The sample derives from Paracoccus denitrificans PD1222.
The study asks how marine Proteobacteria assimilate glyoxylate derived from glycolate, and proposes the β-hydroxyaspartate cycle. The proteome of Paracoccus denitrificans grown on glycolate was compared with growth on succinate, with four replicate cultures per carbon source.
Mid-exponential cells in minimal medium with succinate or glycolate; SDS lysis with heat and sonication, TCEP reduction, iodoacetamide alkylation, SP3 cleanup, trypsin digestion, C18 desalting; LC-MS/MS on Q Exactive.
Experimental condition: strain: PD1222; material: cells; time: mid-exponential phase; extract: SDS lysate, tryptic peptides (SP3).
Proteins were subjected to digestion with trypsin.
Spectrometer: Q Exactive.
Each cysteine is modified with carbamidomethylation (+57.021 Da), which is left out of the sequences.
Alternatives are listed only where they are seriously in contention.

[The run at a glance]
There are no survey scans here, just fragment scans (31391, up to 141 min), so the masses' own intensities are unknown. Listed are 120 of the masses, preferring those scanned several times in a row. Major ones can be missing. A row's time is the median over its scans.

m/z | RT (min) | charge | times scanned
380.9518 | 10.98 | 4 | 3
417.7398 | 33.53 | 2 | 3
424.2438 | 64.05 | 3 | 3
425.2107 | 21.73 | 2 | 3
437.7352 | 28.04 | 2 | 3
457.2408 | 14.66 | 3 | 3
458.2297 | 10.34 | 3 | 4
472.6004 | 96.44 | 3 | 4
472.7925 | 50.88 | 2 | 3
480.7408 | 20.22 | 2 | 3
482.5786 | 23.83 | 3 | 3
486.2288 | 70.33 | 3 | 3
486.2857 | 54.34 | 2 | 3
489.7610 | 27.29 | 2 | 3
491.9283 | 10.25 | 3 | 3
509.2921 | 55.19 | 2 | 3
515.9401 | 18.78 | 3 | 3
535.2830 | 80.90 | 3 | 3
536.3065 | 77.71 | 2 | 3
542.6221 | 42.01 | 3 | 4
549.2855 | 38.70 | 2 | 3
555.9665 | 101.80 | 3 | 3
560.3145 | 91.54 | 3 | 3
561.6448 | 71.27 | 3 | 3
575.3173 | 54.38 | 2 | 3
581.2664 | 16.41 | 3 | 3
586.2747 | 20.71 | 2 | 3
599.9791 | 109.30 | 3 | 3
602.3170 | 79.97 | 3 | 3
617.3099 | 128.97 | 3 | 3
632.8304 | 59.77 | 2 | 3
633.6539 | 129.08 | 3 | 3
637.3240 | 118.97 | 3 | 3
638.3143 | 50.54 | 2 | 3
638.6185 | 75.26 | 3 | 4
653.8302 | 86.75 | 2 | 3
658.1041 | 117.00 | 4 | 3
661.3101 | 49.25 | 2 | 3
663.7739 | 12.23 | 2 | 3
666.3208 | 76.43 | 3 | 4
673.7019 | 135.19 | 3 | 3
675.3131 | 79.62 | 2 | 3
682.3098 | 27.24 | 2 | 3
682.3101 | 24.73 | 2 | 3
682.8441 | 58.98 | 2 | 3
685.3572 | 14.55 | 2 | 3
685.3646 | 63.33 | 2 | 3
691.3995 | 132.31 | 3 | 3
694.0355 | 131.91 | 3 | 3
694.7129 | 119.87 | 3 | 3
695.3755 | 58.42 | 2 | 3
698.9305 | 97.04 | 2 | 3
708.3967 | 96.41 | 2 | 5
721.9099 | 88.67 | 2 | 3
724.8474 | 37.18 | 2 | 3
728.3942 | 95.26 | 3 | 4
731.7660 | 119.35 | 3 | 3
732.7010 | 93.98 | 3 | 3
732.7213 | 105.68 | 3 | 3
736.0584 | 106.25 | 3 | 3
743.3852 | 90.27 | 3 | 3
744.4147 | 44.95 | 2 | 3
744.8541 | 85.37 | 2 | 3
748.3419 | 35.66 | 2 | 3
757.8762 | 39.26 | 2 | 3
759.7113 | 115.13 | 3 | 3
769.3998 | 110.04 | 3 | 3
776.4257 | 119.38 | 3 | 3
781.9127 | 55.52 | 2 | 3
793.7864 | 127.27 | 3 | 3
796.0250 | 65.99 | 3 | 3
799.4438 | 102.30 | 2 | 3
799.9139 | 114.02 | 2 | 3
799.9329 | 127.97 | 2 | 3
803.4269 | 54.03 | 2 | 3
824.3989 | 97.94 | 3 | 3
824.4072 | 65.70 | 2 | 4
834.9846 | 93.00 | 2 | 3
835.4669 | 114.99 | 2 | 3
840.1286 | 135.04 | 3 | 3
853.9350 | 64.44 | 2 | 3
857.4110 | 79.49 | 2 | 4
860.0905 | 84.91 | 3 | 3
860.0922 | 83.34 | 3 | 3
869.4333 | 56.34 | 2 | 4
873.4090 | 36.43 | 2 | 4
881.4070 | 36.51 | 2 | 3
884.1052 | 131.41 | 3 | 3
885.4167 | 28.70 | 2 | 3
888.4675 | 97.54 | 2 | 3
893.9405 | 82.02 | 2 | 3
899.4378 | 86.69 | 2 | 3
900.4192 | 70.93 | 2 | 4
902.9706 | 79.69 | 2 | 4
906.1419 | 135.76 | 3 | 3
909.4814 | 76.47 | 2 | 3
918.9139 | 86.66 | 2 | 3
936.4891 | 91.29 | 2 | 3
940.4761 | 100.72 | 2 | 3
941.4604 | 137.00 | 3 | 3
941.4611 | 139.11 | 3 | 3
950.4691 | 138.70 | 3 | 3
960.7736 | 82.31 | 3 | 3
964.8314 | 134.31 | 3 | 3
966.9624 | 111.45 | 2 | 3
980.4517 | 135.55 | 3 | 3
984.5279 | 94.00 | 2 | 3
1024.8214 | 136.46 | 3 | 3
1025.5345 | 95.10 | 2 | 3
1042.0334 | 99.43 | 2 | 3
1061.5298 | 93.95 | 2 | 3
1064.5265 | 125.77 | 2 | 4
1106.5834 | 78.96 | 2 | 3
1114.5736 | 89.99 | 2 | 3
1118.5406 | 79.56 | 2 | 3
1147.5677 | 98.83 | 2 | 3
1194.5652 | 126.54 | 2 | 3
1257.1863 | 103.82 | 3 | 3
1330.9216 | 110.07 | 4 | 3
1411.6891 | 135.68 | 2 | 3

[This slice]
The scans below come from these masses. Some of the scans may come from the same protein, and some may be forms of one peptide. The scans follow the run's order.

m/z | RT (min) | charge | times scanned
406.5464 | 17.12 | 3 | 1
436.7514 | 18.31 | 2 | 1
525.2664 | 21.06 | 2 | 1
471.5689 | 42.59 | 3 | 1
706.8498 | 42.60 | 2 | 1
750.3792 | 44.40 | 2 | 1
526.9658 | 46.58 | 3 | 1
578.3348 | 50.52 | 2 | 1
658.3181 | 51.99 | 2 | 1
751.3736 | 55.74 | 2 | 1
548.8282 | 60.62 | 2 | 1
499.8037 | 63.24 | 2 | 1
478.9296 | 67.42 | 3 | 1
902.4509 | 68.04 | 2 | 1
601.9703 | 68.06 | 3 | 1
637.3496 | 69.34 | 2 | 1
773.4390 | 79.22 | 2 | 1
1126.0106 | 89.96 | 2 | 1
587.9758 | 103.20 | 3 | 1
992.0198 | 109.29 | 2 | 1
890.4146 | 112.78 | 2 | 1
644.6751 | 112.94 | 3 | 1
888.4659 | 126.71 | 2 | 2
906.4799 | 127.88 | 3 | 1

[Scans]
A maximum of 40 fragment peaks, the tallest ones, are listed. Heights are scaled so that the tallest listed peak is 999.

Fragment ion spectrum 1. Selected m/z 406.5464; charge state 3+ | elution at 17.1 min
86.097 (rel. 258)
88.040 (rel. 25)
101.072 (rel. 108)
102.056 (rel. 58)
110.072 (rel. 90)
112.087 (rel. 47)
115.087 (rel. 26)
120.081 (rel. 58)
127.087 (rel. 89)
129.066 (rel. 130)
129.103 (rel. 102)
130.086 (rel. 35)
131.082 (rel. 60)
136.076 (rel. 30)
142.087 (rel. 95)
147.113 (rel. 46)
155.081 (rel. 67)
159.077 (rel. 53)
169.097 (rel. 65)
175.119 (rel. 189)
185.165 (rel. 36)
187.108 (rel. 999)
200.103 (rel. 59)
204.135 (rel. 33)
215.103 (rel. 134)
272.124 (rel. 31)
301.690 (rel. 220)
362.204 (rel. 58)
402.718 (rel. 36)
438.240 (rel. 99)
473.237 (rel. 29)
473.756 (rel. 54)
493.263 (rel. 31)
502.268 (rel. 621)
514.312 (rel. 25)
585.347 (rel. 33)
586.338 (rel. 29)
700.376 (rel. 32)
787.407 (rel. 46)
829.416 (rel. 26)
Proposed sequence: DVGAASDASLRR 0.99
Source protein: Cell division ATP-binding protein FtsE (Pden_4306, A1BA26)
Peaks accounted for: 86.097 (immonium L/I) | 88.040 (a1) | 101.072 (internal GA-28) | 112.087 (immonium R-17) | 129.066 (internal GA) | 131.082 (internal AS-28) | 159.077 (internal AS) | 175.119 (y1) | 187.108 (a2) | 200.103 (internal GAA) | 215.103 (b2) | 272.124 (b3) | 301.690 (y5^2+) | 402.718 (y7^2+) | 438.240 (y8^2+) | 473.756 (y9^2+) | 493.263 (y10-18^2+) | 502.268 (y10^2+) | 514.312 (y4-17) | 585.347 (y5-17) | 700.376 (y6-17) | 787.407 (y7-17)

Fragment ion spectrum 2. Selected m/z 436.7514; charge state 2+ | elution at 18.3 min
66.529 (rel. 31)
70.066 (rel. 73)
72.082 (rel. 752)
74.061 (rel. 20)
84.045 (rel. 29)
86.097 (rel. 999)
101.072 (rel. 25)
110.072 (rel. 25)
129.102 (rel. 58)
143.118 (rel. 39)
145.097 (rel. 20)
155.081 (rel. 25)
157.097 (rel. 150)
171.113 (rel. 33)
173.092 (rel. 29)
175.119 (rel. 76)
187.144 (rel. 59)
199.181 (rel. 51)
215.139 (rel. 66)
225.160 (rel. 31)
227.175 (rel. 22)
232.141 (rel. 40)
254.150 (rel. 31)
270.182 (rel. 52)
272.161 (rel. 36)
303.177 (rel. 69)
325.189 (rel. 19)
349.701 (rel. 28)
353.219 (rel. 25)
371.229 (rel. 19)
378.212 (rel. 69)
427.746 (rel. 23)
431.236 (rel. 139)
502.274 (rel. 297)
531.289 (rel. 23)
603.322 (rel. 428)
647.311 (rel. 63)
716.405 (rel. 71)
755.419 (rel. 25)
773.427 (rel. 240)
Proposed sequence: VGLTAQAGR 0.99
Source protein: Cell division ATP-binding protein FtsE (Pden_4306, A1BA26)
Peaks accounted for: 72.082 (immonium V) | 74.061 (immonium T) | 84.045 (immonium Q-17) | 86.097 (immonium L/I) | 101.072 (immonium Q) | 129.102 (a2) | 143.118 (internal GL-28) | 145.097 (internal TA-28) | 155.081 (internal TA-18) | 157.097 (b2) | 171.113 (internal GL) | 173.092 (internal TA) | 175.119 (y1) | 187.144 (internal LT-28) | 215.139 (internal LT) | 232.141 (y2) | 254.150 (internal GLT-18) | 270.182 (b3) | 272.161 (internal GLT) | 303.177 (y3) | 349.701 (y7-18^2+) | 353.219 (b4-18) | 371.229 (b4) | 378.212 (y8-18^2+) | 427.746 (parent-18^2+) | 431.236 (y4) | 502.274 (y5) | 603.322 (y6) | 716.405 (y7) | 755.419 (y8-18) | 773.427 (y8)

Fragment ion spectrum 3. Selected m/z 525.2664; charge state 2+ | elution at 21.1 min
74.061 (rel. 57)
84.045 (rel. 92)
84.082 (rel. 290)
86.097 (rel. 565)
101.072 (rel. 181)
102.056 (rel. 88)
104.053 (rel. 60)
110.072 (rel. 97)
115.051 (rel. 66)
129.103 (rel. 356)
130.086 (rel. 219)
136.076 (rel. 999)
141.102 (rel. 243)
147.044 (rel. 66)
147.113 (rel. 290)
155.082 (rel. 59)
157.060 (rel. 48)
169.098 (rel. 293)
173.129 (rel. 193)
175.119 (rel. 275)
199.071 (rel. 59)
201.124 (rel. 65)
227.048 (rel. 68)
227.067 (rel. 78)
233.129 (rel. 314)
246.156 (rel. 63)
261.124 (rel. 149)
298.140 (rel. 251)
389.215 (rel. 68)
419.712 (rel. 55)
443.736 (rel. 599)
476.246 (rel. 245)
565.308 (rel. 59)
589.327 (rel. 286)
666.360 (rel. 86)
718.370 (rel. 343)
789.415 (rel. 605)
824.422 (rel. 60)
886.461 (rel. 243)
Proposed sequence: YPAELSGGQK 0.99
Source protein: Cell division ATP-binding protein FtsE (Pden_4306, A1BA26)
Peaks accounted for: 84.045 (immonium E-18) | 84.082 (immonium K-17) | 86.097 (immonium L/I) | 101.072 (immonium Q) | 102.056 (immonium E) | 115.051 (internal GG) | 129.103 (y1-18) | 130.086 (y1-17) | 136.076 (immonium Y) | 141.102 (internal PA-28) | 147.113 (y1) | 169.098 (internal PA) | 173.129 (internal LS-28) | 201.124 (internal LS) | 233.129 (a2) | 261.124 (b2) | 298.140 (internal PAE) | 389.215 (y4) | 443.736 (y9^2+) | 476.246 (y5) | 589.327 (y6) | 718.370 (y7) | 789.415 (y8) | 886.461 (y9)

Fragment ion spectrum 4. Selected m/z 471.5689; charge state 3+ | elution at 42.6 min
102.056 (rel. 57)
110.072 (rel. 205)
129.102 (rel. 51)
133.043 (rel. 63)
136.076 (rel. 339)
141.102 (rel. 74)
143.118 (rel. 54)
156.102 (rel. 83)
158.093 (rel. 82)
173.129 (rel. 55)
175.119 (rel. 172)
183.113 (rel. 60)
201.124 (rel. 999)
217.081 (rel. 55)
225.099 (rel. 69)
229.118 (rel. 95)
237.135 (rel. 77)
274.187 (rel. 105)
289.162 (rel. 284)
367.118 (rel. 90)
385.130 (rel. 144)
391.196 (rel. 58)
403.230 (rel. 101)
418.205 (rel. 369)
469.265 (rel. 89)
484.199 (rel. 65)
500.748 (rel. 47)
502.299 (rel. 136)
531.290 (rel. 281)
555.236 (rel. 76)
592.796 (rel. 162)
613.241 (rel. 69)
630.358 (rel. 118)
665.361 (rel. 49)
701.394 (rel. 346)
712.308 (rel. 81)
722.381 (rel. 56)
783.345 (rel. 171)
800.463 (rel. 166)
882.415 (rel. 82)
Proposed sequence: DICSHVAVIEGGR 0.99
Source protein: Cell division ATP-binding protein FtsE (Pden_4306, A1BA26)
Peaks accounted for: 102.056 (immonium E) | 110.072 (immonium H) | 133.043 (immonium C(cam)) | 158.093 (y1-17) | 175.119 (y1) | 201.124 (a2) | 225.099 (internal SH) | 229.118 (b2) | 237.135 (internal HV) | 289.162 (y3) | 367.118 (internal CSH-18) | 385.130 (internal CSH) | 418.205 (y4) | 469.265 (y9^2+) | 484.199 (internal CSHV) | 531.290 (y5) | 592.796 (y11^2+) | 613.241 (b5) | 630.358 (y6) | 701.394 (y7) | 712.308 (b6) | 783.345 (b7) | 800.463 (y8) | 882.415 (b8)
Looks chimeric with: KDFPTTGYVEVR (3+), giving 274.187 (y2) | 391.196 (b3) | 403.230 (y3) | 502.299 (y4) | 665.361 (y5) | 722.381 (y6)

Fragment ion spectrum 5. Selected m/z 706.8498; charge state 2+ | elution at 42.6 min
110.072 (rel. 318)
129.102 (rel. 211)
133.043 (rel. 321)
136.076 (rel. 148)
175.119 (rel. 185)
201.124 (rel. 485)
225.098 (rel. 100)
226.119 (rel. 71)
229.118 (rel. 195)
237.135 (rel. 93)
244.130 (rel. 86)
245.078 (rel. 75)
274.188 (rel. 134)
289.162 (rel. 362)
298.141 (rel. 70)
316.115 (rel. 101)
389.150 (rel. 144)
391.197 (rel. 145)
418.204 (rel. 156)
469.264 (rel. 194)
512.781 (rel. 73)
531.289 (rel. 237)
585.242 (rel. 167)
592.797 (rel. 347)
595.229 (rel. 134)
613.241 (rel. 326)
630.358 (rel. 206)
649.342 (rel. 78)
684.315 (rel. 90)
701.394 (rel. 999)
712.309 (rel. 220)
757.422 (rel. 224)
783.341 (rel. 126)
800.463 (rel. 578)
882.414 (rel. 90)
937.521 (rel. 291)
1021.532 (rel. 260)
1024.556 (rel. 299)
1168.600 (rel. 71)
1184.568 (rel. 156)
The same neutral mass as scan 4, in a different charge state and at about the same time. Recurring here: scan 4's y3, y4, y5, y6, y7, y8, y9^2+ and y11^2+.
Proposed sequence: DICSHVAVIEGGR 0.99
Source protein: Cell division ATP-binding protein FtsE (Pden_4306, A1BA26)
Peaks accounted for: 110.072 (immonium H) | 133.043 (immonium C(cam)) | 175.119 (y1) | 201.124 (a2) | 225.098 (internal SH) | 229.118 (b2) | 237.135 (internal HV) | 289.162 (y3) | 389.150 (b3) | 418.204 (y4) | 469.264 (y9^2+) | 512.781 (y10^2+) | 531.289 (y5) | 585.242 (a5) | 592.797 (y11^2+) | 595.229 (b5-18) | 613.241 (b5) | 630.358 (y6) | 649.342 (y12^2+) | 684.315 (a6) | 701.394 (y7) | 712.309 (b6) | 783.341 (b7) | 800.463 (y8) | 882.414 (b8) | 937.521 (y9) | 1024.556 (y10)

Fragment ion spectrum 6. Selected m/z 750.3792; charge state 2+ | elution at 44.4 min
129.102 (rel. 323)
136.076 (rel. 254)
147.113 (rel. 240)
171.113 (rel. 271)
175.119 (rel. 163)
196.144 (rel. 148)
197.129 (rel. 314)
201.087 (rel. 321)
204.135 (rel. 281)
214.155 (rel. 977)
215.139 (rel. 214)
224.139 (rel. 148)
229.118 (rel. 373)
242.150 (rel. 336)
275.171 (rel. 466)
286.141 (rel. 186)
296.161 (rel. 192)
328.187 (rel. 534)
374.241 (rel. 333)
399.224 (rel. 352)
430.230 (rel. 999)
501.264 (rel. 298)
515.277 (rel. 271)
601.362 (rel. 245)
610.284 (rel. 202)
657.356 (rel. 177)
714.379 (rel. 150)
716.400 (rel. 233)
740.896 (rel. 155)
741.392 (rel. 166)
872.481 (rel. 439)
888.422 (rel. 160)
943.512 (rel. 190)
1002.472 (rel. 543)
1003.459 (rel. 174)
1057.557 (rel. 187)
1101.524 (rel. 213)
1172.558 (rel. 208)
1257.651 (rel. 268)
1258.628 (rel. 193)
Proposed sequence: IDVAVNCAGVAPGEK 0.99
Source protein: Short-chain dehydrogenase/reductase SDR (Pden_2908, A1B648)
Peaks accounted for: 129.102 (y1-18) | 147.113 (y1) | 229.118 (b2) | 286.141 (internal DVA) | 328.187 (b3) | 399.224 (b4) | 430.230 (y4) | 501.264 (y5) | 657.356 (y7) | 888.422 (y9) | 1002.472 (y10) | 1101.524 (y11) | 1172.558 (y12)
Looks chimeric with: QIAENAGVDGAVVAGK (2+), giving 204.135 (y2) | 242.150 (b2) | 275.171 (y3) | 374.241 (y4) | 872.481 (y10) | 1057.557 (y12) | 1257.651 (y14)

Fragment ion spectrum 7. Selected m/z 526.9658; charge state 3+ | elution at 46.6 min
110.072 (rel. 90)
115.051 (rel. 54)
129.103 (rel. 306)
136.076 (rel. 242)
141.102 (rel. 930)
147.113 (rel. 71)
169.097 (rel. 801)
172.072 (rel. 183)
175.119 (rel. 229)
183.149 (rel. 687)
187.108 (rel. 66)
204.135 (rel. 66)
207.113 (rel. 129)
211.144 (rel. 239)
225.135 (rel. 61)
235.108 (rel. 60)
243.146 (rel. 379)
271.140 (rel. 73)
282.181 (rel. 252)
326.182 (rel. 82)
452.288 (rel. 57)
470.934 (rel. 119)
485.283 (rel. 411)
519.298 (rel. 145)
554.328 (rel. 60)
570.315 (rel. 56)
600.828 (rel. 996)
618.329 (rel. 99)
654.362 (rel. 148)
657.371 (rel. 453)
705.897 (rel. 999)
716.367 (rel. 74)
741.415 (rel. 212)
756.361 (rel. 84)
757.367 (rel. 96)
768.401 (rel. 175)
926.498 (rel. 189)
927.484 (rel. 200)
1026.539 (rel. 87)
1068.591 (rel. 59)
Proposed sequence: PAPIYLRPADAAPAR 0.90
Peaks accounted for: 136.076 (immonium Y) | 141.102 (a2) | 169.097 (b2) | 175.119 (y1) | 183.149 (internal PI-28) | 211.144 (internal PI) | 243.146 (y5^2+) | 282.181 (internal API) | 326.182 (y3-17) | 470.934 (y13^3+) | 485.283 (y5) | 519.298 (y10^2+) | 600.828 (y11^2+) | 657.371 (y12^2+) | 705.897 (y13^2+) | 741.415 (y14^2+) | 768.401 (y8)

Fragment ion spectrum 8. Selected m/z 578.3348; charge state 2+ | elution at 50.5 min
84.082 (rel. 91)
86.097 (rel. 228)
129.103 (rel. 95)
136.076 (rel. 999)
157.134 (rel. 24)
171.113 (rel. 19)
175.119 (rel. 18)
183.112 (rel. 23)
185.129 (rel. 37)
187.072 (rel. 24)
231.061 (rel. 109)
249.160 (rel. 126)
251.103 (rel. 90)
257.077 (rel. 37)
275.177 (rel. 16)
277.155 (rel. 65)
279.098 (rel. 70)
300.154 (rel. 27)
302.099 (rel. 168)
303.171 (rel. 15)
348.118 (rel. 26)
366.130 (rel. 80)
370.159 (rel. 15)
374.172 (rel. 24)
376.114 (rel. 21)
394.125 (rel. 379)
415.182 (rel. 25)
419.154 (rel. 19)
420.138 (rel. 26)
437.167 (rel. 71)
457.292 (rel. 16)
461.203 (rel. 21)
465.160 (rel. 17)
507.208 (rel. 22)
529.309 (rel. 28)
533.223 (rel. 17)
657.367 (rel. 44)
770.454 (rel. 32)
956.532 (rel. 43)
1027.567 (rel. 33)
Proposed sequence: KAWLQGLSPR 0.90
Source protein: tRNA-dihydrouridine(20/20a) synthase (dusA, A1B1X7)
Peaks accounted for: 84.082 (immonium K-17) | 86.097 (immonium L/I) | 175.119 (y1) | 183.112 (b2-17) | 529.309 (y5) | 657.367 (y6) | 770.454 (y7) | 956.532 (y8) | 1027.567 (y9)

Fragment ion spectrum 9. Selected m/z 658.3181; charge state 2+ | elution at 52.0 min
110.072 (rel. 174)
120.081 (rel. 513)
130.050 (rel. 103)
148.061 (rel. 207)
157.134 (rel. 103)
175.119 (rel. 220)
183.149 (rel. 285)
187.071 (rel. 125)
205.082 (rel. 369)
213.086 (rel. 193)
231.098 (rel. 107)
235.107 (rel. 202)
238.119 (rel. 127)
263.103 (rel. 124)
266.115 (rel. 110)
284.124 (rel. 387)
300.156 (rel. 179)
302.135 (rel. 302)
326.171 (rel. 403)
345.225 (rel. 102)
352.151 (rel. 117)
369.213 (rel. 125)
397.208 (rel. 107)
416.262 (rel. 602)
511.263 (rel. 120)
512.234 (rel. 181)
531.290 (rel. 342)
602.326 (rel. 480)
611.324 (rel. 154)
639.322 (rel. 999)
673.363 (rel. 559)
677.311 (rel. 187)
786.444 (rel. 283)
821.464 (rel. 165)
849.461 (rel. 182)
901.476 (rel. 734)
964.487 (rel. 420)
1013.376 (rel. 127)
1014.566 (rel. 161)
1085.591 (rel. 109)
Proposed sequence: DRAPAQPIDFGE 0.99
Source protein: Putative plasmid stabilization protein (Pden_3193, A1B6Y0)
Peaks accounted for: 120.081 (immonium F) | 130.050 (y1-18) | 148.061 (y1) | 187.071 (y2-18) | 205.082 (y2) | 326.171 (internal PID) | 352.151 (y3) | 511.263 (b5) | 611.324 (a6) | 639.322 (b6) | 677.311 (y6) | 821.464 (a8) | 849.461 (b8) | 964.487 (b9)

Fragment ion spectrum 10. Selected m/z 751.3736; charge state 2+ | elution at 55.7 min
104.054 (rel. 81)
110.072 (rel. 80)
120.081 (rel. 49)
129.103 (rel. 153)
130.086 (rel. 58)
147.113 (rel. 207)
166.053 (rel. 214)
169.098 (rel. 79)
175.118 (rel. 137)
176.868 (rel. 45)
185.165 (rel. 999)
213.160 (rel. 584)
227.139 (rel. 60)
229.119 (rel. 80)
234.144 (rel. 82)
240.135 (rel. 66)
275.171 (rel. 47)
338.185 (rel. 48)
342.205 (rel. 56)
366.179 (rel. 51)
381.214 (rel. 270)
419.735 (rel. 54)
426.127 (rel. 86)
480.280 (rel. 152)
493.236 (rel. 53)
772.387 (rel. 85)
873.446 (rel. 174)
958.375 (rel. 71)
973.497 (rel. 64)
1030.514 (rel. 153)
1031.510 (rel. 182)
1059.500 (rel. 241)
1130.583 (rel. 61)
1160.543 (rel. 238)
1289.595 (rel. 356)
Proposed sequence: IVETGETYEVFSK 0.99
Source protein: Cell division ATP-binding protein FtsE (Pden_4306, A1BA26)
Peaks accounted for: 120.081 (immonium F) | 129.103 (y1-18) | 130.086 (y1-17) | 147.113 (y1) | 185.165 (a2) | 213.160 (b2) | 229.119 (internal VE) | 234.144 (y2) | 342.205 (b3) | 381.214 (y3) | 480.280 (y4) | 493.236 (y8-17^2+) | 772.387 (y6) | 873.446 (y7) | 1059.500 (y9) | 1160.543 (y10) | 1289.595 (y11)

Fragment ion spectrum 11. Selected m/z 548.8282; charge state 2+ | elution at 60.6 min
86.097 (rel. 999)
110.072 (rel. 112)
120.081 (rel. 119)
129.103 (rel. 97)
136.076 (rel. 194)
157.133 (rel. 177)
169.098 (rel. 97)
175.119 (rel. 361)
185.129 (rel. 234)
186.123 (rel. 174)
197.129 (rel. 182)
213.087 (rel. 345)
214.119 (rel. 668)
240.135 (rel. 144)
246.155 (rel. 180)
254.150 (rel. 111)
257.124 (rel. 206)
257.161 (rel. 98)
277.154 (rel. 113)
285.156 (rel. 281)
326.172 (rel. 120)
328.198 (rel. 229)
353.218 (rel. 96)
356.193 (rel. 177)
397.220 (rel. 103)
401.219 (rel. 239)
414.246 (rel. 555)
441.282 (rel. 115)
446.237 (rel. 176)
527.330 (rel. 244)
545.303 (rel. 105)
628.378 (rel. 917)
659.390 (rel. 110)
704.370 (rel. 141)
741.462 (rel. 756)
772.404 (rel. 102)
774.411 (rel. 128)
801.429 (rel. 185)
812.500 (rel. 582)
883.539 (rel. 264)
Proposed sequence: GGVAALTLPAAR 0.99
Source protein: Short-chain dehydrogenase/reductase SDR (Pden_2908, A1B648)
Peaks accounted for: 86.097 (immonium L/I) | 157.133 (internal AL-28) | 169.098 (internal PA) | 175.119 (y1) | 185.129 (internal AL) | 186.123 (a3) | 214.119 (b3) | 240.135 (internal PAA) | 246.155 (y2) | 257.161 (a4) | 285.156 (b4) | 328.198 (a5) | 353.218 (internal LPAA) | 356.193 (b5) | 397.220 (y4-17) | 414.246 (y4) | 527.330 (y5) | 628.378 (y6) | 741.462 (y7) | 812.500 (y8) | 883.539 (y9)

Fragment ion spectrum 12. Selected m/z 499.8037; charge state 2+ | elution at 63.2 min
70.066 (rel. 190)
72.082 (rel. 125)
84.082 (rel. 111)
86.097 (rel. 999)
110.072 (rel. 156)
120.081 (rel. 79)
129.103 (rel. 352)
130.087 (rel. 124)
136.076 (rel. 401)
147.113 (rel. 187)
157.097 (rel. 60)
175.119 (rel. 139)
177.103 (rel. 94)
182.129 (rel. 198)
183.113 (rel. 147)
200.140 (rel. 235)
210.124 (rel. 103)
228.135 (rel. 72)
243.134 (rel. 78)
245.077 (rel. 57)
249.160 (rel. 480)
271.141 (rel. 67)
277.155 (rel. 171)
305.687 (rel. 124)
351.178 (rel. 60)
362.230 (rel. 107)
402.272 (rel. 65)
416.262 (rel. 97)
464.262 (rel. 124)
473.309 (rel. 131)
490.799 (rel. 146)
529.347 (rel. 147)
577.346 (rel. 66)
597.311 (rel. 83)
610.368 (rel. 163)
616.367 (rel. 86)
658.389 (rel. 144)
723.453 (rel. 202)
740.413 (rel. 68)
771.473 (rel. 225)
Proposed sequence: QVLELLQR 0.99
Source protein: Cell division ATP-binding protein FtsE (Pden_4306, A1BA26)
Peaks accounted for: 72.082 (immonium V) | 86.097 (immonium L/I) | 175.119 (y1) | 200.140 (a2) | 210.124 (b2-18) | 228.135 (b2) | 416.262 (y3) | 490.799 (parent-18^2+) | 529.347 (y4) | 658.389 (y5) | 771.473 (y6)

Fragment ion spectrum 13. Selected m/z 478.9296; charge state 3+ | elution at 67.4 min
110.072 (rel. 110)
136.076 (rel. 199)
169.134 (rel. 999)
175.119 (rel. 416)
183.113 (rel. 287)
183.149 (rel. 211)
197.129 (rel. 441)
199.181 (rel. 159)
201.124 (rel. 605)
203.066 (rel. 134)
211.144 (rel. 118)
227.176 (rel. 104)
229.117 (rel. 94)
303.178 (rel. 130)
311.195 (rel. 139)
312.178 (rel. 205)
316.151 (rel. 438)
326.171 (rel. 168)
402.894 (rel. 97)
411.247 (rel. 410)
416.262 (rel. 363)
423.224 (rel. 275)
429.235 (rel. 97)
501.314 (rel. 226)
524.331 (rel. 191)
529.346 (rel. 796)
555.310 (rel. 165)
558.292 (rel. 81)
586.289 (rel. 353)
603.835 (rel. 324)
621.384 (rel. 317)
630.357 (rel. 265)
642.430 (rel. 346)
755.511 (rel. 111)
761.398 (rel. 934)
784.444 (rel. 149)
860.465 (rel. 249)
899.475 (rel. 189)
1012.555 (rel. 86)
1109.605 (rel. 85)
Proposed sequence: EVPPLDYPLVHR 0.99
Source protein: tRNA-dihydrouridine(20/20a) synthase (dusA, A1B1X7)
Peaks accounted for: 110.072 (immonium H) | 136.076 (immonium Y) | 175.119 (y1) | 201.124 (a2) | 229.117 (b2) | 311.195 (y5^2+) | 312.178 (y2) | 326.171 (b3) | 402.894 (y10^3+) | 411.247 (y3) | 423.224 (b4) | 524.331 (y4) | 555.310 (y9^2+) | 586.289 (internal PPLDY) | 603.835 (y10^2+) | 621.384 (y5) | 784.444 (y6) | 899.475 (y7) | 1012.555 (y8) | 1109.605 (y9)

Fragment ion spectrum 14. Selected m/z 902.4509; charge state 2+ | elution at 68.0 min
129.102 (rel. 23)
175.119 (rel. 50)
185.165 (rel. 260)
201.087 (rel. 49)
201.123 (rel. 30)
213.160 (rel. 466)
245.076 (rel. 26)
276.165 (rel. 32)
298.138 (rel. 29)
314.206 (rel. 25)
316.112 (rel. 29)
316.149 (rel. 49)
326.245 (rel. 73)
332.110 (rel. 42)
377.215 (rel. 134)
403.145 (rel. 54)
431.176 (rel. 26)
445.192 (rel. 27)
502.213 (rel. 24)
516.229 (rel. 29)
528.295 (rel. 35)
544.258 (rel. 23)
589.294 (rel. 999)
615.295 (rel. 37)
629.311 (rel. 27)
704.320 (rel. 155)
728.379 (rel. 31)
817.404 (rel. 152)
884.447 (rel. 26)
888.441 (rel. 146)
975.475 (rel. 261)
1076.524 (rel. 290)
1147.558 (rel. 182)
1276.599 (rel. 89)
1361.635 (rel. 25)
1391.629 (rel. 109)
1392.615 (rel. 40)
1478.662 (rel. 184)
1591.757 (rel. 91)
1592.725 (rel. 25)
Proposed sequence: VLLSDEATSALDPDTTR 0.99
Source protein: Cell division ATP-binding protein FtsE (Pden_4306, A1BA26)
Peaks accounted for: 175.119 (y1) | 185.165 (a2) | 201.087 (internal EA) | 201.123 (internal LS) | 213.160 (b2) | 245.076 (internal DE) | 276.165 (y2) | 298.138 (internal LSD-18) | 314.206 (internal LLS) | 316.112 (internal DEA) | 316.149 (internal LSD) | 326.245 (b3) | 332.110 (internal SDE) | 377.215 (y3) | 403.145 (internal SDEA) | 445.192 (internal LSDE) | 589.294 (y5) | 704.320 (y6) | 728.379 (b7) | 817.404 (y7) | 888.441 (y8) | 975.475 (y9) | 1076.524 (y10) | 1147.558 (y11) | 1276.599 (y12) | 1391.629 (y13) | 1478.662 (y14) | 1591.757 (y15)

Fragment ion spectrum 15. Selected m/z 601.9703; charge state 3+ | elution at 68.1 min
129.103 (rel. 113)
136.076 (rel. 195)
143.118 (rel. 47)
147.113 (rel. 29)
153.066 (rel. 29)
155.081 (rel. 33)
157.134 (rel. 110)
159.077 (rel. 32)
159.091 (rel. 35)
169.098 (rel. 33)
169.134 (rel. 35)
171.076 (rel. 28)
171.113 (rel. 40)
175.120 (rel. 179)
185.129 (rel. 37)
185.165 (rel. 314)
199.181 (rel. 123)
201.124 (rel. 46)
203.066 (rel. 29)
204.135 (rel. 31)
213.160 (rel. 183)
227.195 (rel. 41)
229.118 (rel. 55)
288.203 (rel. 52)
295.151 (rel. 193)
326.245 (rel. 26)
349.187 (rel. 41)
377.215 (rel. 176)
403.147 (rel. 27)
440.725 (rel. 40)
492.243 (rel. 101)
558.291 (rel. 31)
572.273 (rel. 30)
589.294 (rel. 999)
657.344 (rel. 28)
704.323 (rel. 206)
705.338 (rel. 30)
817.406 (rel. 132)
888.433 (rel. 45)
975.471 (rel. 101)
Same neutral mass as scan 14, in a different charge state and at about the same time. Recurring here: that scan's b3, y1, y3, y5, y6, y7, y8 and y9.
Proposed sequence: VLLSDEATSALDPDTTR 0.99
Source protein: Cell division ATP-binding protein FtsE (Pden_4306, A1BA26)
Peaks accounted for: 157.134 (internal AL-28) | 159.077 (internal SA) | 175.120 (y1) | 185.129 (internal AL) | 185.165 (a2) | 201.124 (internal LS) | 203.066 (internal SD) | 213.160 (b2) | 229.118 (internal LD) | 295.151 (y5^2+) | 326.245 (b3) | 377.215 (y3) | 403.147 (internal SDEA) | 492.243 (y4) | 572.273 (y5-17) | 589.294 (y5) | 657.344 (b6) | 704.323 (y6) | 817.406 (y7) | 888.433 (y8) | 975.471 (y9)

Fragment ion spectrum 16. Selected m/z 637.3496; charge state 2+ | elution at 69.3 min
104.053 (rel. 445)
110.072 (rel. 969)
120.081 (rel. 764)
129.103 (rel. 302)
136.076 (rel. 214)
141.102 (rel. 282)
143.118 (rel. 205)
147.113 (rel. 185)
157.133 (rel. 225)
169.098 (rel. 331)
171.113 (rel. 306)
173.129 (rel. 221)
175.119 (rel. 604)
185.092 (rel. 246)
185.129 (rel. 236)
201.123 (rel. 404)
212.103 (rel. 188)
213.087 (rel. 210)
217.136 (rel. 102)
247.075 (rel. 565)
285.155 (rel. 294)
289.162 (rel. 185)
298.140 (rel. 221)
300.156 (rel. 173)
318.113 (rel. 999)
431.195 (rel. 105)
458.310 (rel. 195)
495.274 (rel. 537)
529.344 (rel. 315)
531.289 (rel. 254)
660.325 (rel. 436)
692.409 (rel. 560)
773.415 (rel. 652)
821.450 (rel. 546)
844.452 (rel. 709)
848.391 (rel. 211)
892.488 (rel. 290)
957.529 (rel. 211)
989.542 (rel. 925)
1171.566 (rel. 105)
Proposed sequence: LGNPAEYAALVR 0.99
Source protein: Short-chain dehydrogenase/reductase SDR (Pden_2908, A1B648)
Peaks accounted for: 136.076 (immonium Y) | 143.118 (a2) | 171.113 (b2) | 175.119 (y1) | 285.155 (b3) | 298.140 (internal PAE) | 458.310 (y4) | 495.274 (y9^2+) | 529.344 (y5) | 692.409 (y6) | 821.450 (y7) | 892.488 (y8) | 989.542 (y9)
Looks chimeric with: MDALALEIENR (2+), giving 247.075 (b2) | 289.162 (y2) | 318.113 (b3) | 431.195 (b4) | 531.289 (y4) | 773.415 (y6) | 844.452 (y7)

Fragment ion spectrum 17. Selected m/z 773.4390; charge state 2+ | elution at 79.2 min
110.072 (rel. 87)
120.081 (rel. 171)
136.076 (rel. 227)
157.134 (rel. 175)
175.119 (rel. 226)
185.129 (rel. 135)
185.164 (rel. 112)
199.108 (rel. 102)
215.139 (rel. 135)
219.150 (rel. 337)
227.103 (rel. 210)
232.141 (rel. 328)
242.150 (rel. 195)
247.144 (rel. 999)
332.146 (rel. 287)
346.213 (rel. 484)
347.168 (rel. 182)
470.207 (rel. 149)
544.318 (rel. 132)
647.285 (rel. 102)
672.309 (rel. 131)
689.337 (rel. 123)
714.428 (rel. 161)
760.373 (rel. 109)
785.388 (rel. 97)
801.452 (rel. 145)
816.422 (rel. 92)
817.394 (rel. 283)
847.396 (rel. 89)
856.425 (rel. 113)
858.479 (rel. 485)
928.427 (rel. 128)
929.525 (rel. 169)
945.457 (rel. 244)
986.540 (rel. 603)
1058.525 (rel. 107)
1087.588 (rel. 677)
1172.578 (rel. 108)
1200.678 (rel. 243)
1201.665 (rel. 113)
Proposed sequence: VFVITGAGSGLGAAVAR 0.99
Source protein: Short-chain dehydrogenase/reductase SDR (Pden_2908, A1B648)
Peaks accounted for: 120.081 (immonium F) | 175.119 (y1) | 215.139 (internal IT) | 219.150 (a2) | 242.150 (internal LGA) | 247.144 (b2) | 346.213 (b3) | 544.318 (y6) | 714.428 (y8) | 801.452 (y9) | 858.479 (y10) | 929.525 (y11) | 986.540 (y12) | 1087.588 (y13) | 1200.678 (y14) | 1201.665 (b14)

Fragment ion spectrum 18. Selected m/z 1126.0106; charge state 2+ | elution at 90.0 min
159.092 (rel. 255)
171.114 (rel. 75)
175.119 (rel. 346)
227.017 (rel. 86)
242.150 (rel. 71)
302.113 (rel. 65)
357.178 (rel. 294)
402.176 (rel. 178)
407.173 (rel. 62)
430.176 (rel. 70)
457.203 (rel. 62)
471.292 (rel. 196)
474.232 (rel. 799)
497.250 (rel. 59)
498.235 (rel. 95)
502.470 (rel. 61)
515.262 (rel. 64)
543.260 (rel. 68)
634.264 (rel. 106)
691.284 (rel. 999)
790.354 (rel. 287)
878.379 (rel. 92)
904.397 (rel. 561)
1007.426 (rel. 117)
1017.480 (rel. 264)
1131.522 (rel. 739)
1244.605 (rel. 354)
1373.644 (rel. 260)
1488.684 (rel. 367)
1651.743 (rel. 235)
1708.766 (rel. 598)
Proposed sequence: IGADWGYDEINLNVGCPSDR 0.99
Source protein: tRNA-dihydrouridine(20/20a) synthase (dusA, A1B1X7)
Peaks accounted for: 159.092 (immonium W) | 171.114 (b2) | 175.119 (y1) | 242.150 (b3) | 302.113 (internal DW) | 357.178 (b4) | 407.173 (internal WGY) | 430.176 (internal GADW) | 457.203 (y4-17) | 474.232 (y4) | 515.262 (a5) | 543.260 (b5) | 634.264 (y5) | 691.284 (y6) | 790.354 (y7) | 878.379 (b8) | 904.397 (y8) | 1017.480 (y9) | 1131.522 (y10) | 1244.605 (y11) | 1373.644 (y12) | 1488.684 (y13) | 1651.743 (y14) | 1708.766 (y15)

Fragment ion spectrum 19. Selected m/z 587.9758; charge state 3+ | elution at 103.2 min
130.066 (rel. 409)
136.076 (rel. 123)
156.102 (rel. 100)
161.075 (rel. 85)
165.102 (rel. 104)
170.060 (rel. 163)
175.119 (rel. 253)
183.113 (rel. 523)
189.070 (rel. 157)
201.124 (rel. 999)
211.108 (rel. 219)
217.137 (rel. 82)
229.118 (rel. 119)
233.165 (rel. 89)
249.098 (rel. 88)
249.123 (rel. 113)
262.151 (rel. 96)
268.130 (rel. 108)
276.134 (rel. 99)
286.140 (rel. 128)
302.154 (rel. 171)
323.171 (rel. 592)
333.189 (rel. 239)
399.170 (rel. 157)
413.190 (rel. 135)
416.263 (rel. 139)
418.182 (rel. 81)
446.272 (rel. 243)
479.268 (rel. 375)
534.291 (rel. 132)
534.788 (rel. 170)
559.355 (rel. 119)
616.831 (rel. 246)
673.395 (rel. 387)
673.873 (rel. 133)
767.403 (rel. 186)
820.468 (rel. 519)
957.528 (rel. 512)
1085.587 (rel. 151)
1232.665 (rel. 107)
Proposed sequence: EVGMIFQHFNLLASR 0.99
Source protein: Cell division ATP-binding protein FtsE (Pden_4306, A1BA26)
Peaks accounted for: 161.075 (internal GM-28) | 175.119 (y1) | 189.070 (internal GM) | 201.124 (a2) | 211.108 (b2-18) | 229.118 (b2) | 262.151 (y2) | 268.130 (b3-18) | 276.134 (internal FQ) | 286.140 (b3) | 302.154 (internal GMI) | 333.189 (y3) | 399.170 (b4-18) | 446.272 (y4) | 479.268 (y8^2+) | 534.291 (y9-18^2+) | 534.788 (y9-17^2+) | 559.355 (y5) | 616.831 (y10^2+) | 673.395 (y6) | 767.403 (y13^2+) | 820.468 (y7) | 957.528 (y8) | 1085.587 (y9) | 1232.665 (y10)

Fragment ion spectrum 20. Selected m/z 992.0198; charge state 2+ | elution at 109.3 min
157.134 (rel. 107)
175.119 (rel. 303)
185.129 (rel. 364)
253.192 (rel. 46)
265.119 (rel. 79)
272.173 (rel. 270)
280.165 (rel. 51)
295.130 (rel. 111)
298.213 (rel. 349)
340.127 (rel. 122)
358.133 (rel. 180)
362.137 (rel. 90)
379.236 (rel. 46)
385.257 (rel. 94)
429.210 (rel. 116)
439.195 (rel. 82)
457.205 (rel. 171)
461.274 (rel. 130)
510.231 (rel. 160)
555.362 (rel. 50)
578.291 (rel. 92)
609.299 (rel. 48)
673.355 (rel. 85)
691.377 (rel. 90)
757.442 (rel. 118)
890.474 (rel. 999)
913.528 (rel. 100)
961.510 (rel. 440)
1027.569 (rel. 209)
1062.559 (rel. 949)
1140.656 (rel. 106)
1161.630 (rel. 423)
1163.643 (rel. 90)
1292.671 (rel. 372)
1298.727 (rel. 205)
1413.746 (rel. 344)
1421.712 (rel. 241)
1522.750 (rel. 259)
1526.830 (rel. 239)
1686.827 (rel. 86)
Proposed sequence: ALLYTEMVTAPALVYGDR 0.99
Source protein: tRNA-dihydrouridine(20/20a) synthase (dusA, A1B1X7)
Peaks accounted for: 157.134 (a2) | 175.119 (y1) | 185.129 (b2) | 265.119 (internal YT) | 298.213 (b3) | 362.137 (internal TEM) | 461.274 (b4) | 510.231 (y4) | 609.299 (y5) | 673.355 (b6-18) | 890.474 (y8) | 961.510 (y9) | 1062.559 (y10) | 1161.630 (y11) | 1292.671 (y12) | 1421.712 (y13) | 1522.750 (y14)

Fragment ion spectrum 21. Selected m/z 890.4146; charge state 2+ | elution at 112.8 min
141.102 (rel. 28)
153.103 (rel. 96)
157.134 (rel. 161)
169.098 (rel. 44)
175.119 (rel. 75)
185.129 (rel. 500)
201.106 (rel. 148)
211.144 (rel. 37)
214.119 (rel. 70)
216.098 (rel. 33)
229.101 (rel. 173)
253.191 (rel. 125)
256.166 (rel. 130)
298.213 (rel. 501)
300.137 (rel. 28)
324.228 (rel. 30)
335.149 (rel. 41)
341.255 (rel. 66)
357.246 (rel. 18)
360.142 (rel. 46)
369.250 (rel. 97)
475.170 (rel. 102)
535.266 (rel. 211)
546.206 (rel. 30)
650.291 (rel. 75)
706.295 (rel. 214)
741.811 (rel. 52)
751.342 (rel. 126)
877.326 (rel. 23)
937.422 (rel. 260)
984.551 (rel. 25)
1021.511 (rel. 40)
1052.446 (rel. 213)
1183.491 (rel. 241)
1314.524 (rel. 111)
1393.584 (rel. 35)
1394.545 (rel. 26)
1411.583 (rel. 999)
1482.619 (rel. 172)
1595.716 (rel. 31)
Proposed sequence: LAIAPMMDWTDSLCR 0.99
Source protein: tRNA-dihydrouridine(20/20a) synthase (dusA, A1B1X7)
Peaks accounted for: 141.102 (internal AP-28) | 157.134 (a2) | 169.098 (internal AP) | 175.119 (y1) | 185.129 (b2) | 201.106 (internal PM-28) | 229.101 (internal PM) | 256.166 (internal AIA) | 298.213 (b3) | 300.137 (internal APM) | 335.149 (y2) | 341.255 (a4) | 360.142 (internal PMM) | 369.250 (b4) | 475.170 (internal PMMD) | 535.266 (y4) | 650.291 (y5) | 706.295 (y11^2+) | 741.811 (y12^2+) | 751.342 (y6) | 937.422 (y7) | 1052.446 (y8) | 1183.491 (y9) | 1314.524 (y10) | 1393.584 (y11-18) | 1394.545 (y11-17) | 1411.583 (y11) | 1482.619 (y12) | 1595.716 (y13)

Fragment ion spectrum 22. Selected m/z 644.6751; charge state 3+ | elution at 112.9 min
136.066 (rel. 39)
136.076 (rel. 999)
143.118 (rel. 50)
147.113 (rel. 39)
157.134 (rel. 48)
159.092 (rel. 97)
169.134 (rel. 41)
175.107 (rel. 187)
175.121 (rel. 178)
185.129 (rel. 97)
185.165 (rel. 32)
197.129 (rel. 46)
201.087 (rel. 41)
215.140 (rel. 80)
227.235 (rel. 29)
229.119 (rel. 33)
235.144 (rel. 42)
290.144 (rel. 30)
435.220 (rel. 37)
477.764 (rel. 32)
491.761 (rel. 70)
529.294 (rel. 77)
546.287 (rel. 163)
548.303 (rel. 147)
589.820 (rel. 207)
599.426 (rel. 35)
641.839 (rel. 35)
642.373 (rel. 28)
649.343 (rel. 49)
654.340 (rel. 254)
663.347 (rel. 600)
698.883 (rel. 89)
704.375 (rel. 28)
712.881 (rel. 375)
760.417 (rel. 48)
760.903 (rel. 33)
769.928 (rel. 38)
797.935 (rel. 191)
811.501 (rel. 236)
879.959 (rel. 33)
Proposed sequence: RFLEEHGLLTEVLGYVG 0.90
Source protein: Cell division ATP-binding protein FtsE (Pden_4306, A1BA26)
Peaks accounted for: 136.076 (immonium Y) | 175.107 (y2) | 197.129 (internal LT-18) | 215.140 (internal LT) | 229.119 (internal EV) | 435.220 (b7^2+) | 491.761 (b8^2+) | 548.303 (b9^2+) | 589.820 (b10-18^2+) | 654.340 (b11-18^2+) | 663.347 (b11^2+) | 704.375 (b12-17^2+) | 712.881 (b12^2+) | 760.417 (b13-18^2+) | 797.935 (b14^2+)

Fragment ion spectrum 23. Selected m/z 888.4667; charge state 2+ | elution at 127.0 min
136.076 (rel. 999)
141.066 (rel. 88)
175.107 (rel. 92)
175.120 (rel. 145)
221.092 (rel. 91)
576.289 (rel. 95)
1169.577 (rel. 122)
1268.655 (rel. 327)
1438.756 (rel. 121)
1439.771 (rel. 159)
Proposed sequence: FLEEHGLLTEVLGYVG 0.90
Source protein: Cell division ATP-binding protein FtsE (Pden_4306, A1BA26)
Peaks accounted for: 136.076 (immonium Y) | 175.107 (y2) | 221.092 (internal GY) | 576.289 (b10-18^2+) | 1169.577 (b10) | 1268.655 (b11) | 1438.756 (b13) | 1439.771 (b13 isotope)

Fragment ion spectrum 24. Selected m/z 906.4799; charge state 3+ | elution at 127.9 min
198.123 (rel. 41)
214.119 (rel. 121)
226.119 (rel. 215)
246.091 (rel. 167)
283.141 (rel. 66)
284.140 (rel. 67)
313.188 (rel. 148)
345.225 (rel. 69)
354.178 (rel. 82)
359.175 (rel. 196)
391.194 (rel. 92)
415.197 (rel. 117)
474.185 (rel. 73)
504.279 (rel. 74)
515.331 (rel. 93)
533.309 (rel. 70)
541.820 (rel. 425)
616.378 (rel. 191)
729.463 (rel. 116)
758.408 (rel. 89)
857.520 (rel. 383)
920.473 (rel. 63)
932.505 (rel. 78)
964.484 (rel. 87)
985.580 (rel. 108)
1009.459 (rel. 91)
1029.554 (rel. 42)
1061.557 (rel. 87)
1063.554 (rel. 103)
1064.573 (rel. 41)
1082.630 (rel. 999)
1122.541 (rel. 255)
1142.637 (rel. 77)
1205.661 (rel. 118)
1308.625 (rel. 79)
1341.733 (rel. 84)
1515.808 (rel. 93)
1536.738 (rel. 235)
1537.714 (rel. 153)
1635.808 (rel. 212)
Proposed sequence: GDSDVVALHDIWLDVPQGAITGIIGR 0.90
Source protein: Cell division ATP-binding protein FtsE (Pden_4306, A1BA26)
Peaks accounted for: 198.123 (internal PQ-28) | 226.119 (internal PQ) | 283.141 (internal PQG) | 345.225 (y3) | 354.178 (internal PQGA) | 415.197 (internal DIW) | 474.185 (b5) | 515.331 (y5) | 533.309 (y11-17^2+) | 541.820 (y11^2+) | 616.378 (y6) | 729.463 (y7) | 857.520 (y9) | 985.580 (y10) | 1009.459 (b10) | 1064.573 (y20-17^2+) | 1082.630 (y11) | 1122.541 (b11) | 1308.625 (b12) | 1536.738 (b14) | 1635.808 (b15)

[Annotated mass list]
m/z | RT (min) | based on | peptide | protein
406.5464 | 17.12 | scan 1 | DVGAASDASLRR | Cell division ATP-binding protein FtsE (A1BA26)
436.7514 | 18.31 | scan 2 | VGLTAQAGR | Cell division ATP-binding protein FtsE (A1BA26)
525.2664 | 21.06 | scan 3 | YPAELSGGQK | Cell division ATP-binding protein FtsE (A1BA26)
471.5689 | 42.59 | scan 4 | DICSHVAVIEGGR | Cell division ATP-binding protein FtsE (A1BA26)
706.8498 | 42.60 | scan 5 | DICSHVAVIEGGR | Cell division ATP-binding protein FtsE (A1BA26)
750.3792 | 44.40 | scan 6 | IDVAVNCAGVAPGEK | Short-chain dehydrogenase/reductase SDR (A1B648)
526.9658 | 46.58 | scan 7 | PAPIYLRPADAAPAR | -
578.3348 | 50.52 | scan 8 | KAWLQGLSPR | dusA
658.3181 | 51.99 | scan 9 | DRAPAQPIDFGE | Putative plasmid stabilization protein (A1B6Y0)
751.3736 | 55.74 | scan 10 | IVETGETYEVFSK | Cell division ATP-binding protein FtsE (A1BA26)
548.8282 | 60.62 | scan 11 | GGVAALTLPAAR | Short-chain dehydrogenase/reductase SDR (A1B648)
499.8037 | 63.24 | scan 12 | QVLELLQR | Cell division ATP-binding protein FtsE (A1BA26)
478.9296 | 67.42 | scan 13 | EVPPLDYPLVHR | dusA
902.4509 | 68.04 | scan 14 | VLLSDEATSALDPDTTR | Cell division ATP-binding protein FtsE (A1BA26)
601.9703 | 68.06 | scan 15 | VLLSDEATSALDPDTTR | Cell division ATP-binding protein FtsE (A1BA26)
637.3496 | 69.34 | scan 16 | LGNPAEYAALVR | Short-chain dehydrogenase/reductase SDR (A1B648)
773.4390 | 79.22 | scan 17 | VFVITGAGSGLGAAVAR | Short-chain dehydrogenase/reductase SDR (A1B648)
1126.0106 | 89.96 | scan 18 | IGADWGYDEINLNVGCPSDR | dusA
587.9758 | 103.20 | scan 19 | EVGMIFQHFNLLASR | Cell division ATP-binding protein FtsE (A1BA26)
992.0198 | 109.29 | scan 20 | ALLYTEMVTAPALVYGDR | dusA
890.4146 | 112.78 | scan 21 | LAIAPMMDWTDSLCR | dusA
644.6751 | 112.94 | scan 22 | RFLEEHGLLTEVLGYVG | Cell division ATP-binding protein FtsE (A1BA26)
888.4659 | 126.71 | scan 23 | FLEEHGLLTEVLGYVG | Cell division ATP-binding protein FtsE (A1BA26)
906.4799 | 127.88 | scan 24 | GDSDVVALHDIWLDVPQGAITGIIGR | Cell division ATP-binding protein FtsE (A1BA26)

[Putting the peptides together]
- Scans 1, 2, 3, 4, 5, 10, 12, 14, 15, 19, 22, 23 and 24: 11 peptides of Cell division ATP-binding protein FtsE (Pden_4306, A1BA26). These scans cover residues 48-73, 102-113, 117-131, 162-180, 195-219, 240-265 and 361-377 of its 377 residues.
- Scans 6, 11, 16 and 17: 4 peptides of Short-chain dehydrogenase/reductase SDR (Pden_2908, A1B648). These scans cover residues 7-23, 80-94, 166-177 and 220-231 of its 255 residues.
- Scans 8, 13, 18, 20 and 21: 5 peptides of tRNA-dihydrouridine(20/20a) synthase (dusA, A1B1X7). These scans cover residues 9-23, 33-50, 81-100, 170-179 and 183-194 of its 329 residues.